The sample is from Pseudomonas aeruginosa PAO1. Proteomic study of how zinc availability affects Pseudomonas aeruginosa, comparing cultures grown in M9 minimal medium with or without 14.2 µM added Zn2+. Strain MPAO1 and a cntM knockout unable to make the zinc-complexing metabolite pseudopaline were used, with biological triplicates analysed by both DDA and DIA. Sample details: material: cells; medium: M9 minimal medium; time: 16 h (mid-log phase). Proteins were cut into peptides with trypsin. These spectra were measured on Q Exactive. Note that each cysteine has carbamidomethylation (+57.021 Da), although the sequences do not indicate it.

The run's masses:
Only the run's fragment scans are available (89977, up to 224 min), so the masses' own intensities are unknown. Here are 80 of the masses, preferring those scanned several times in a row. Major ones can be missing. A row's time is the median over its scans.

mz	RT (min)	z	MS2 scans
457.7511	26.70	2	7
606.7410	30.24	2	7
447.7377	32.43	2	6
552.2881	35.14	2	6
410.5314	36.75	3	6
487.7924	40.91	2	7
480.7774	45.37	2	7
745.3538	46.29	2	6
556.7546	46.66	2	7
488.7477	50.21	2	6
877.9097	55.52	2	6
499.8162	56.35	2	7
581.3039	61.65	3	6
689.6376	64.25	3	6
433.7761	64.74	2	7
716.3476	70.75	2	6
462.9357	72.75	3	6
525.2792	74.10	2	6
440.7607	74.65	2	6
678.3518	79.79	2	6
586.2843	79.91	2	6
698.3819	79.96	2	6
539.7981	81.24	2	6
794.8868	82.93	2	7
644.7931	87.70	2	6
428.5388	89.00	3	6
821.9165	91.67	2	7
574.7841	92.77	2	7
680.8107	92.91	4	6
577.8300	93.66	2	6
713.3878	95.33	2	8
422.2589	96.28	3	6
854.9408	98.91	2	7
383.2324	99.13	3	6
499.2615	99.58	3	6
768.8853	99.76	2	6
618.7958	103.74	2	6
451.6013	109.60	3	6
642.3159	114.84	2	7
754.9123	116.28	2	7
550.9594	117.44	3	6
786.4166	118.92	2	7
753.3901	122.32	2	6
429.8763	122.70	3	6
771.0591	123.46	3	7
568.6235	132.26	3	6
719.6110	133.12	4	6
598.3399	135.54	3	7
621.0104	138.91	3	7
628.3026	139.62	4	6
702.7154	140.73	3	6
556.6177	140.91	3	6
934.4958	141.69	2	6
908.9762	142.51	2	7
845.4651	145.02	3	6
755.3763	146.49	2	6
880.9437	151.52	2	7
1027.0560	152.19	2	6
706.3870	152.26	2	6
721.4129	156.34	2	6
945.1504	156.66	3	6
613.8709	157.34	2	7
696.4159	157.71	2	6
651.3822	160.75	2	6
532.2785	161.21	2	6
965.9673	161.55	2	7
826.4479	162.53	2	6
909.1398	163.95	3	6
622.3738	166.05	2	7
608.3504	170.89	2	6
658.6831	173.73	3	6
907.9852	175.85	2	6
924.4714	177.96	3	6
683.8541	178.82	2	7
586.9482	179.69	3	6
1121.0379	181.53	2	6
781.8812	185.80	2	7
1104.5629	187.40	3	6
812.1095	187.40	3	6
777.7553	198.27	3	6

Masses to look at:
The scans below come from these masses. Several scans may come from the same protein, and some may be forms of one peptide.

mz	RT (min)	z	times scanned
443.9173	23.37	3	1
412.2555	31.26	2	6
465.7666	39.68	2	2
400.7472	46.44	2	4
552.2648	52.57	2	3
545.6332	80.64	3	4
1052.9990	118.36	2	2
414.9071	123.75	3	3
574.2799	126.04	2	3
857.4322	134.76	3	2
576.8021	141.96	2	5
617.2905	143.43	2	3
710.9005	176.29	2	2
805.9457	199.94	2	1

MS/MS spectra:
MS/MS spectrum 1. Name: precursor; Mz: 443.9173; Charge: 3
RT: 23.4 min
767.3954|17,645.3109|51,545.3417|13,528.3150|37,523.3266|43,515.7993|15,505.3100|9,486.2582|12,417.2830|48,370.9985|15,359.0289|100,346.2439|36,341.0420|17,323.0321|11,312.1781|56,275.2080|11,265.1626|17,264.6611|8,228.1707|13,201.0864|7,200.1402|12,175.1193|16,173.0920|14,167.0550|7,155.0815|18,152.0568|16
Likeliest peptide: EAVKLEDQAAKK, probability 99%
Protein: Periplasmic tail-specific protease (prc, Q9HYY3)
Peak assignments: 275.2080 y(2)+; 346.2439 y(3)+; 417.2830 y(4)+; 545.3417 y(5)+; 515.7993 y(9)++; 201.0864 b(2)+; 528.3150 y(5)-NH3+; 264.6611 y(5)-NH3++; 523.3266 b(5)-H2O+; 767.3954 b(7)-H2O+; 173.0920 a(2)+; 200.1402 internal-AK; 228.1707 internal-VK; 486.2582 internal-KLED

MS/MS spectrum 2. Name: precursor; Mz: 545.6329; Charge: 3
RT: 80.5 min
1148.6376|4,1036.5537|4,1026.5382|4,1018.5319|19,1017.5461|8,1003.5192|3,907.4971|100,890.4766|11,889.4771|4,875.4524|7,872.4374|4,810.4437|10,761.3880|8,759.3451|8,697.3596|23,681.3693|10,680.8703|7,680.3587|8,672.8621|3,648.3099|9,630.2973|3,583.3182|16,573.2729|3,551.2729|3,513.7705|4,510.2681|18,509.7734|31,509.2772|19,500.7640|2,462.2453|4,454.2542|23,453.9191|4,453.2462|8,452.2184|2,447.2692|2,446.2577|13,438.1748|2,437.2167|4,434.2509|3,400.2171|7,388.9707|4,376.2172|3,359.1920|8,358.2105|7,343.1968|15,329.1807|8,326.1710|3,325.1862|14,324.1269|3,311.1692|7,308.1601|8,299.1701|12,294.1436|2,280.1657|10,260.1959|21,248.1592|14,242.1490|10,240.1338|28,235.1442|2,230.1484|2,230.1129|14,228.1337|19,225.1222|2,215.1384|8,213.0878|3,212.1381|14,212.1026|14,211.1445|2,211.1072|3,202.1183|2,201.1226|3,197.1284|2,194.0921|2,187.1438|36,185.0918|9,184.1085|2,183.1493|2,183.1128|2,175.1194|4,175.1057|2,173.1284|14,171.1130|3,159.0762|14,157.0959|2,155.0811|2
Likeliest peptide: GTVQTIQPLNHGELK, probability 99%
Protein: Periplasmic tail-specific protease (prc, Q9HYY3)
Peak assignments: 260.1959 y(2)+; 446.2577 y(4)+; 583.3182 y(5)+; 697.3596 y(6)+; 810.4437 y(7)+; 907.4971 y(8)+; 454.2542 y(8)++; 1148.6376 y(10)+; 159.0762 b(2)+; 890.4766 y(8)-NH3+; 1017.5461 y(9)-H2O+; 1018.5319 y(9)-NH3+; 509.2772 y(9)-H2O++; 240.1338 b(3)-H2O+; 230.1484 a(3)+; 173.1284 internal-TV-CO; 183.1128 internal-TV-H2O; 183.1493 internal-PL-CO; 187.1438 internal-TI-CO; 197.1284 internal-TI-H2O; 201.1226 internal-TV; 202.1183 internal-QT-CO; 211.1445 internal-PL; 212.1026 internal-QT-H2O; 215.1384 internal-TI; 228.1337 internal-VQ; 230.1129 internal-QT; 242.1490 internal-IQ; 311.1692 internal-TVQ-H2O; 324.1269 internal-HGE; 325.1862 internal-PLN; 329.1807 internal-TVQ; 343.1968 internal-QTI; 438.1748 internal-NHGE; 453.2462 internal-QPLN; 462.2453 internal-PLNH; 648.3099 internal-PLNHGE

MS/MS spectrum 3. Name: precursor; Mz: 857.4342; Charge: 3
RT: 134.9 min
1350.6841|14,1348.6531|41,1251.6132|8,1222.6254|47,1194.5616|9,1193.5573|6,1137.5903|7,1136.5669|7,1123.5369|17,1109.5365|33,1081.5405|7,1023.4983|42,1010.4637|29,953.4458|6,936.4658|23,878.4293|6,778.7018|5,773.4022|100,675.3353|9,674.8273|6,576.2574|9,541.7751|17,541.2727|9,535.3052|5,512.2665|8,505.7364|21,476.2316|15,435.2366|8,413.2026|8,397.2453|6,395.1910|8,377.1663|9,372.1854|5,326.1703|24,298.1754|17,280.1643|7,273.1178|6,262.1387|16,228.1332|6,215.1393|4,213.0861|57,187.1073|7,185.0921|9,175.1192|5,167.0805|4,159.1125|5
Likeliest peptide: VSGQSTQHQGVIPDISYPSIVDDK, probability 90%
Protein: Periplasmic tail-specific protease (prc, Q9HYY3)
Peak assignments: 262.1387 y(2)+; 377.1663 y(3)+; 476.2316 y(4)+; 773.4022 y(7)+; 936.4658 y(8)+; 1023.4983 y(9)+; 1136.5669 y(10)+; 1251.6132 y(11)+; 1348.6531 y(12)+; 674.8273 y(12)++; 187.1073 b(2)+; 372.1854 b(4)+; 413.2026 b(8)++; 953.4458 b(9)+; 1010.4637 b(10)+; 505.7364 b(10)++; 1109.5365 b(11)+; 1222.6254 b(12)+; 159.1125 a(2)+; 1081.5405 a(11)+; 167.0805 internal-PS-H2O; 185.0921 internal-PS; 213.0861 internal-PD; 273.1178 internal-SGQ; 280.1643 internal-PSI-H2O; 298.1754 internal-PSI; 326.1703 internal-IPD; 397.2453 internal-PSIV; 675.3353 y(12)++ isotope

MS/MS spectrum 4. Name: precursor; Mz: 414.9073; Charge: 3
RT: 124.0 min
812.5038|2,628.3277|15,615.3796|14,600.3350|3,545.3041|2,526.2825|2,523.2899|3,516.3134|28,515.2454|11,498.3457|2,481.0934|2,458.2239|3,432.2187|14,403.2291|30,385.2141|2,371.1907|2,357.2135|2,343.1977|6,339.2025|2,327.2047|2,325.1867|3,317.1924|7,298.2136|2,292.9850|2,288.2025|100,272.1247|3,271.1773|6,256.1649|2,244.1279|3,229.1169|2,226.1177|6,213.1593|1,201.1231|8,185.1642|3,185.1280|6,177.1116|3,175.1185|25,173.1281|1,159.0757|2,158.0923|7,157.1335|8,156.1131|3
Likeliest peptide: DKVDGIVLDLR, probability 99%
Protein: Periplasmic tail-specific protease (prc, Q9HYY3)
Peak assignments: 175.1185 y(1)+; 288.2025 y(2)+; 403.2291 y(3)+; 516.3134 y(4)+; 615.3796 y(5)+; 244.1279 b(2)+; 343.1977 b(3)+; 458.2239 b(4)+; 515.2454 b(5)+; 628.3277 b(6)+; 158.0923 y(1)-NH3+; 271.1773 y(2)-NH3+; 385.2141 y(3)-H2O+; 226.1177 b(2)-H2O+; 325.1867 b(3)-H2O+; 526.2825 b(10)-NH3++; 600.3350 a(6)+; 185.1642 internal-IV-CO; 201.1231 internal-LD-CO; 213.1593 internal-IV; 229.1169 internal-LD; 272.1247 internal-VDG

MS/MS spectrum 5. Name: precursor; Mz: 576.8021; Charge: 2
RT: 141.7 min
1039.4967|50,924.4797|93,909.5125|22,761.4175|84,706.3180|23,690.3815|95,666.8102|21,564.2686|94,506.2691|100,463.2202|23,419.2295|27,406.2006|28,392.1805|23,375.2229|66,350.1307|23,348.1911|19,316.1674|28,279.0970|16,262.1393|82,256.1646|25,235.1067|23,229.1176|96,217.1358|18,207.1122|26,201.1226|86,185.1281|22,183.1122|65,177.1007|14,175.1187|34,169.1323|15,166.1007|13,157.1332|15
Likeliest peptide: LDYALAMLDK, probability 99%
Protein: Periplasmic tail-specific protease (prc, Q9HYY3)
Peak assignments: 262.1393 y(2)+; 375.2229 y(3)+; 506.2691 y(4)+; 690.3815 y(6)+; 761.4175 y(7)+; 924.4797 y(8)+; 1039.4967 y(9)+; 229.1176 b(2)+; 392.1805 b(3)+; 463.2202 b(4)+; 201.1226 a(2)+; 157.1332 internal-AL-CO; 185.1281 internal-AL; 207.1122 internal-YA-CO; 235.1067 internal-YA; 256.1646 internal-ALA; 279.0970 internal-DY; 316.1674 internal-LAM; 348.1911 internal-YAL; 350.1307 internal-DYA; 419.2295 internal-YALA

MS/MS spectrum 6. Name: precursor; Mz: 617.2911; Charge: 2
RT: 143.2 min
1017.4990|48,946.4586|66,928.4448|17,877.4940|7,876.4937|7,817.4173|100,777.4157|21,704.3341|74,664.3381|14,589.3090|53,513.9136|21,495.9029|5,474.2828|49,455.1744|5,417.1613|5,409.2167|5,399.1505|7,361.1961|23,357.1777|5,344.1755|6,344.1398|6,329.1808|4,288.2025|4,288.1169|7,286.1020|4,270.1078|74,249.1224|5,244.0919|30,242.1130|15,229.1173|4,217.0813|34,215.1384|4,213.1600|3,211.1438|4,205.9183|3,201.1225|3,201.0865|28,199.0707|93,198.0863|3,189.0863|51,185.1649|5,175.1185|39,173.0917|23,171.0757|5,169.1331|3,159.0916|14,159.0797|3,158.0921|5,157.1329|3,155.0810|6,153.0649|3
Likeliest peptide: DTAELDDLWR, probability 99%
Protein: Periplasmic tail-specific protease (prc, Q9HYY3)
Peak assignments: 175.1185 y(1)+; 361.1961 y(2)+; 474.2828 y(3)+; 589.3090 y(4)+; 704.3341 y(5)+; 817.4173 y(6)+; 409.2167 y(6)++; 946.4586 y(7)+; 1017.4990 y(8)+; 217.0813 b(2)+; 288.1169 b(3)+; 417.1613 b(4)+; 158.0921 y(1)-NH3+; 344.1755 y(2)-NH3+; 928.4448 y(7)-H2O+; 199.0707 b(2)-H2O+; 270.1078 b(3)-H2O+; 399.1505 b(4)-H2O+; 189.0863 a(2)+; 155.0810 internal-TA-H2O; 173.0917 internal-TA; 201.0865 internal-AE; 201.1225 internal-LD-CO; 229.1173 internal-LD; 159.0916 imm. W

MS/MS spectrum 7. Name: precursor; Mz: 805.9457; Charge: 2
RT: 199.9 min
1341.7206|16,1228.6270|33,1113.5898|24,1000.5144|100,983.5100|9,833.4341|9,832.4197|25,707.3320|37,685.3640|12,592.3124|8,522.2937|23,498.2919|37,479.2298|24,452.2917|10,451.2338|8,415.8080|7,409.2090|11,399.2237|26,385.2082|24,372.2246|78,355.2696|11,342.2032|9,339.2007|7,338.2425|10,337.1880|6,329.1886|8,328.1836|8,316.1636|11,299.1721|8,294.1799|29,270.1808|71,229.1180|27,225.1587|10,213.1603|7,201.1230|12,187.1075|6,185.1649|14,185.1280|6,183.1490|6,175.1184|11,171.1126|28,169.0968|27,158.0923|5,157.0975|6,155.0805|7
Likeliest peptide: LGVIDLPAFYLDFK, probability 99%
Protein: Periplasmic tail-specific protease (prc, Q9HYY3)
Peak assignments: 294.1799 y(2)+; 409.2090 y(3)+; 522.2937 y(4)+; 685.3640 y(5)+; 832.4197 y(6)+; 1000.5144 y(8)+; 1113.5898 y(9)+; 1228.6270 y(10)+; 1341.7206 y(11)+; 171.1126 b(2)+; 270.1808 b(3)+; 498.2919 b(5)+; 157.0975 internal-GV; 169.0968 internal-PA; 185.1649 internal-VI-CO; 201.1230 internal-ID-CO; 213.1603 internal-VI; 229.1180 internal-ID; 316.1636 internal-PAF; 342.2032 internal-IDL; 385.2082 internal-GVID; 479.2298 internal-PAFY; 592.3124 internal-PAFYL

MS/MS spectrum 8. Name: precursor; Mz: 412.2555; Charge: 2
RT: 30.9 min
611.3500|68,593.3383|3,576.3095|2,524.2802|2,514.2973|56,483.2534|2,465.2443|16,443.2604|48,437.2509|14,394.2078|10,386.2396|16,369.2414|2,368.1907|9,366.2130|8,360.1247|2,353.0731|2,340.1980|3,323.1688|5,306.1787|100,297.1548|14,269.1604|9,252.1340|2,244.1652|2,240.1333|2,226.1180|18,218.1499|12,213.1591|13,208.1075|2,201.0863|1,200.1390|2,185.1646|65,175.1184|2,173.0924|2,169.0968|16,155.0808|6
Likeliest peptide: LVPAGPAAK, probability 99%
Protein: Periplasmic tail-specific protease (prc, Q9HYY3)
Peak assignments: 218.1499 y(2)+; 386.2396 y(4)+; 443.2604 y(5)+; 514.2973 y(6)+; 611.3500 y(7)+; 306.1787 y(7)++; 213.1591 b(2)+; 200.1390 y(2)-H2O+; 185.1646 a(2)+; 155.0808 internal-GP; 169.0968 internal-PA; 226.1180 internal-PAG; 240.1333 internal-PAA; 297.1548 internal-AGPA; 323.1688 internal-PAGP; 394.2078 internal-PAGPA; 465.2443 internal-PAGPAA

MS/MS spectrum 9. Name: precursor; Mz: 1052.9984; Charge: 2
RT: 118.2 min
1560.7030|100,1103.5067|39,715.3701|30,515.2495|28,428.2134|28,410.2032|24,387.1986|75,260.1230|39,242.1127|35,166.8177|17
Likeliest peptide: STAVSVGSAQNSWDSLQPDR, probability 90%
Protein: Periplasmic tail-specific protease (prc, Q9HYY3)
Peak assignments: 387.1986 y(3)+; 515.2495 y(4)+; 715.3701 y(6)+; 1103.5067 y(9)+; 1560.7030 y(14)+; 260.1230 b(3)+; 242.1127 b(3)-H2O+; 428.2134 b(5)-H2O+

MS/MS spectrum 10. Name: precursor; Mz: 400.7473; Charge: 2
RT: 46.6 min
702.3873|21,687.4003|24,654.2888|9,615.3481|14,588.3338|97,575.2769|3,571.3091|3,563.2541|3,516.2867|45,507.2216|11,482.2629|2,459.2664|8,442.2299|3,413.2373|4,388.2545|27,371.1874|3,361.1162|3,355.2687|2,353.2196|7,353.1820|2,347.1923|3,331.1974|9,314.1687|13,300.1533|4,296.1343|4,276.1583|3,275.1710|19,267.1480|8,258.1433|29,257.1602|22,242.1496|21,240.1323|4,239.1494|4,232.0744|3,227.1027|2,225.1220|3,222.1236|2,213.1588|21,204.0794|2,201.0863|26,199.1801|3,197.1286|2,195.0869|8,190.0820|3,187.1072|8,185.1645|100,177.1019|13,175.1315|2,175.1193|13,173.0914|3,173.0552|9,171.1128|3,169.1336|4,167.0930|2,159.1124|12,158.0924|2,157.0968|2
Likeliest peptide: LVAELQK, probability 80% / anything else, probability 20%
Protein: Periplasmic tail-specific protease (prc, Q9HYY3), if the peptide is right
Peak assignments: 275.1710 y(2)+; 388.2545 y(3)+; 588.3338 y(5)+; 687.4003 y(6)+; 213.1588 b(2)+; 413.2373 b(4)+; 257.1602 y(2)-H2O+; 258.1433 y(2)-NH3+; 571.3091 y(5)-NH3+; 185.1645 a(2)+; 171.1128 internal-VA; 173.0914 internal-AE-CO; 201.0863 internal-AE; 242.1496 internal-LQ; 300.1533 internal-VAE; 314.1687 internal-AEL; 442.2299 internal-AELQ

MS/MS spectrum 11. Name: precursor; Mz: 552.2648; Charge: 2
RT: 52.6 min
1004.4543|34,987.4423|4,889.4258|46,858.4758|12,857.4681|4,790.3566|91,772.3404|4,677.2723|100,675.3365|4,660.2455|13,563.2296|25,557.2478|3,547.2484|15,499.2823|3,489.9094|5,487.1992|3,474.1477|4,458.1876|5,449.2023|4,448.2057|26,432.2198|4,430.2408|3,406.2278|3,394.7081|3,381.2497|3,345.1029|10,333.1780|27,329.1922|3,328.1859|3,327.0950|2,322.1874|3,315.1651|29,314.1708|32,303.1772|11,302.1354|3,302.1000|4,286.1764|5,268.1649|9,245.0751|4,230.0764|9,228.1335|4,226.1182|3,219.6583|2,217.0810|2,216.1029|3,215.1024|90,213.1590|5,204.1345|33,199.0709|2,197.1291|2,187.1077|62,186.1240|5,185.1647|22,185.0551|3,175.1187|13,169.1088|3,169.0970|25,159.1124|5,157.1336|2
Likeliest peptide: VDVLNDDEGK, probability 99%
Protein: Periplasmic tail-specific protease (prc, Q9HYY3)
Peak assignments: 204.1345 y(2)+; 333.1780 y(3)+; 448.2057 y(4)+; 563.2296 y(5)+; 677.2723 y(6)+; 790.3566 y(7)+; 889.4258 y(8)+; 1004.4543 y(9)+; 215.1024 b(2)+; 314.1708 b(3)+; 186.1240 y(2)-H2O+; 315.1651 y(3)-H2O+; 660.2455 y(6)-NH3+; 772.3404 y(7)-H2O+; 187.1077 a(2)+; 286.1764 a(3)+; 185.1647 internal-VL-CO; 213.1590 internal-VL; 217.0810 internal-DE-CO; 228.1335 internal-LN; 230.0764 internal-ND; 245.0751 internal-DE; 302.1000 internal-DEG; 328.1859 internal-DVL; 345.1029 internal-NDD; 458.1876 internal-LNDD; 474.1477 internal-NDDE

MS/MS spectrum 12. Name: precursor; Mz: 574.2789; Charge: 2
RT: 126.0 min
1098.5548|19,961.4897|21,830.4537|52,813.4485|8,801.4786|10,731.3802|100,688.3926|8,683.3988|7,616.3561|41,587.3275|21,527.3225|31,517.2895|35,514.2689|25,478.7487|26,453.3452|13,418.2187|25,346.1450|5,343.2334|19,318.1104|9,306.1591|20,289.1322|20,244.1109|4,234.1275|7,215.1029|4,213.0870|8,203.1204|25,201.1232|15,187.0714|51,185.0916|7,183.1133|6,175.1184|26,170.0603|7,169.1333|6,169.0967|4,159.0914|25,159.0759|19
Likeliest peptide: GEMVDVVGWR, probability 99%
Protein: Periplasmic tail-specific protease (prc, Q9HYY3)
Peak assignments: 175.1184 y(1)+; 418.2187 y(3)+; 517.2895 y(4)+; 616.3561 y(5)+; 731.3802 y(6)+; 830.4537 y(7)+; 961.4897 y(8)+; 187.0714 b(2)+; 318.1104 b(3)+; 159.0759 a(2)+; 215.1029 internal-VD; 346.1450 internal-MVD; 159.0914 imm. W

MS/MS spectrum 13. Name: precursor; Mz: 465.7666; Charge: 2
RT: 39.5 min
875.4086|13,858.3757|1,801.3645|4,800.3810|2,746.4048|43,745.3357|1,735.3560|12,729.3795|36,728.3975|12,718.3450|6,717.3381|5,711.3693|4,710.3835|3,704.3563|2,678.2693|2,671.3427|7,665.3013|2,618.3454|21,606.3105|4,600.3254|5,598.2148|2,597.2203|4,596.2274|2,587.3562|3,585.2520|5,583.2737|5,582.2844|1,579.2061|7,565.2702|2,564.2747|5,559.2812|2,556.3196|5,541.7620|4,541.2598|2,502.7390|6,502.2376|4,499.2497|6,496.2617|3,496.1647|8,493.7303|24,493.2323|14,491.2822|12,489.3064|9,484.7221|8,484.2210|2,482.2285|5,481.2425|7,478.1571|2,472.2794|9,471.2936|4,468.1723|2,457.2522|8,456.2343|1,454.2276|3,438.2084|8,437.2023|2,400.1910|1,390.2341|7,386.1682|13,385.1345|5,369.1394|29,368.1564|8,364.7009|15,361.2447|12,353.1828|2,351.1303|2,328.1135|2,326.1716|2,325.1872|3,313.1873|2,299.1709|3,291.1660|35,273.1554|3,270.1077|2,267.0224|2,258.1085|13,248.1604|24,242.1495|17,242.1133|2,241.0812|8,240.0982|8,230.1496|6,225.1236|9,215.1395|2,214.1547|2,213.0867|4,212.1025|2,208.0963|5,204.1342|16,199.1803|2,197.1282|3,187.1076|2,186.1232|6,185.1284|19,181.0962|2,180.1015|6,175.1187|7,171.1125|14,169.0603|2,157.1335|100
Likeliest peptide: AIQEQLTK, probability 99%
Protein: Periplasmic tail-specific protease (prc, Q9HYY3)
Peak assignments: 248.1604 y(2)+; 361.2447 y(3)+; 489.3064 y(4)+; 618.3454 y(5)+; 746.4048 y(6)+; 185.1284 b(2)+; 313.1873 b(3)+; 230.1496 y(2)-H2O+; 471.2936 y(4)-H2O+; 472.2794 y(4)-NH3+; 728.3975 y(6)-H2O+; 729.3795 y(6)-NH3+; 364.7009 y(6)-H2O++; 157.1335 a(2)+; 457.2522 precursor-NH3++; 197.1282 internal-LT-H2O; 214.1547 internal-IQ-CO; 215.1395 internal-LT; 240.0982 internal-QE-H2O; 242.1495 internal-IQ; 258.1085 internal-QE; 368.1564 internal-QEQ-H2O; 386.1682 internal-QEQ; 499.2497 internal-IQEQ

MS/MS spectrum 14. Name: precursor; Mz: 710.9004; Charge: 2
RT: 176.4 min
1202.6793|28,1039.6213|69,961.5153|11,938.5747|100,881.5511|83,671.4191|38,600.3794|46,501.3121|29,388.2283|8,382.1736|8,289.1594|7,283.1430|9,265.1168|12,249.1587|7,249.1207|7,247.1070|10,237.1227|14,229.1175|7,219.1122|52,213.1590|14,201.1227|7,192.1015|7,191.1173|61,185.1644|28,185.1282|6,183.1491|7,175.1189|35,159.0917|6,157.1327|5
Likeliest peptide: AFYTGPLAVLVNR, probability 99%
Protein: Periplasmic tail-specific protease (prc, Q9HYY3)
Peak assignments: 175.1189 y(1)+; 289.1594 y(2)+; 388.2283 y(3)+; 501.3121 y(4)+; 600.3794 y(5)+; 671.4191 y(6)+; 881.5511 y(8)+; 938.5747 y(9)+; 1039.6213 y(10)+; 1202.6793 y(11)+; 219.1122 b(2)+; 382.1736 b(3)+; 191.1173 a(2)+; 157.1327 internal-LA-CO; 185.1282 internal-LA; 185.1644 internal-VL-CO; 213.1590 internal-VL; 237.1227 internal-YT-CO; 247.1070 internal-YT-H2O; 265.1168 internal-YT

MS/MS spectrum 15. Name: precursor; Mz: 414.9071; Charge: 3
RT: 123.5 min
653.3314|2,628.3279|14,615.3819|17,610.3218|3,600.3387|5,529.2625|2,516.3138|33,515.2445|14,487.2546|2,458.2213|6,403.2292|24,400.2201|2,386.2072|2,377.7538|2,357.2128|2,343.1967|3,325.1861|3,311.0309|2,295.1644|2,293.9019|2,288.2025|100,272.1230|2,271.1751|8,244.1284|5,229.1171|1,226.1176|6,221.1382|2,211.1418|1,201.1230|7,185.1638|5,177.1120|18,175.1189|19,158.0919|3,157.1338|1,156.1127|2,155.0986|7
Same precursor as scan 4. The peaks in common include scan 4's b(4)+, b(5)+, b(6)+, y(1)+, y(2)+, y(3)+, y(4)+ and y(5)+.
Likeliest peptide: DKVDGIVLDLR, probability 99%
Protein: Periplasmic tail-specific protease (prc, Q9HYY3)
Peak assignments: 175.1189 y(1)+; 288.2025 y(2)+; 403.2292 y(3)+; 516.3138 y(4)+; 615.3819 y(5)+; 244.1284 b(2)+; 343.1967 b(3)+; 458.2213 b(4)+; 515.2445 b(5)+; 628.3279 b(6)+; 158.0919 y(1)-NH3+; 271.1751 y(2)-NH3+; 226.1176 b(2)-H2O+; 325.1861 b(3)-H2O+; 610.3218 b(6)-H2O+; 201.1230 internal-LD-CO; 229.1171 internal-LD; 272.1230 internal-VDG; 400.2201 internal-KVDG

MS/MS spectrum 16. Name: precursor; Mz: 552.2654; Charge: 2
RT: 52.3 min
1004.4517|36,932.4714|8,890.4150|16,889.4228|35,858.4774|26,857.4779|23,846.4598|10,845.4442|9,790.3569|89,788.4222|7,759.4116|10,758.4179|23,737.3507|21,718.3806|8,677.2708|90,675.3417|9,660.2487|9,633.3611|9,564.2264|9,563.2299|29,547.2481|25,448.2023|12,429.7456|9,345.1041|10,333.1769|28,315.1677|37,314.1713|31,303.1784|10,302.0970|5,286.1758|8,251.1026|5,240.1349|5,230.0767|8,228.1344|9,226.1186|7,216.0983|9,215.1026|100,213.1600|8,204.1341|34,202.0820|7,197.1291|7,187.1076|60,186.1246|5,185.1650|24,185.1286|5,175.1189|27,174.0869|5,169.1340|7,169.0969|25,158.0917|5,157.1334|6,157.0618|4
The same precursor as scan 11 and at about the same time. Shared peaks include scan 11's y(2)+, y(3)+, y(4)+, y(5)+, y(6)+, y(7)+, y(8)+ and y(9)+.
Likeliest peptide: VDVLNDDEGK, probability 99%
Protein: Periplasmic tail-specific protease (prc, Q9HYY3)
Peak assignments: 204.1341 y(2)+; 333.1769 y(3)+; 448.2023 y(4)+; 563.2299 y(5)+; 677.2708 y(6)+; 790.3569 y(7)+; 889.4228 y(8)+; 1004.4517 y(9)+; 215.1026 b(2)+; 314.1713 b(3)+; 186.1246 y(2)-H2O+; 315.1677 y(3)-H2O+; 660.2487 y(6)-NH3+; 187.1076 a(2)+; 286.1758 a(3)+; 185.1650 internal-VL-CO; 202.0820 internal-ND-CO; 213.1600 internal-VL; 228.1344 internal-LN; 230.0767 internal-ND; 302.0970 internal-DEG; 345.1041 internal-NDD

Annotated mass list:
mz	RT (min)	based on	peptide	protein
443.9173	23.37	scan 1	EAVKLEDQAAKK	prc
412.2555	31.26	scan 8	LVPAGPAAK	prc
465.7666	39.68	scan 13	AIQEQLTK	prc
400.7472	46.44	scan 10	LVAELQK (uncertain)	prc, if the peptide is right
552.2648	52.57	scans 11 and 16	VDVLNDDEGK	prc
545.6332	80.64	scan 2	GTVQTIQPLNHGELK	prc
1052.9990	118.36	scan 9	STAVSVGSAQNSWDSLQPDR	prc
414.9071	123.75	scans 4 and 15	DKVDGIVLDLR	prc
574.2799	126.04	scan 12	GEMVDVVGWR	prc
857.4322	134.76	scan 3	VSGQSTQHQGVIPDISYPSIVDDK	prc
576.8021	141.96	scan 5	LDYALAMLDK	prc
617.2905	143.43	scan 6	DTAELDDLWR	prc
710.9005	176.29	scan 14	AFYTGPLAVLVNR	prc
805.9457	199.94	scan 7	LGVIDLPAFYLDFK	prc

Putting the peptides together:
- Scans 1, 2, 3, 4, 5, 6, 7, 8, 9, 11, 12, 13, 14, 15 and 16: 13 peptides of Periplasmic tail-specific protease (prc, Q9HYY3). These scans cover residues 24-43, 131-140, 165-174, 193-200, 271-279, 297-306, 346-357, 371-384, 410-420, 453-475, 505-519 and 528-551 of its 698 residues. Scan 10 may belong here too.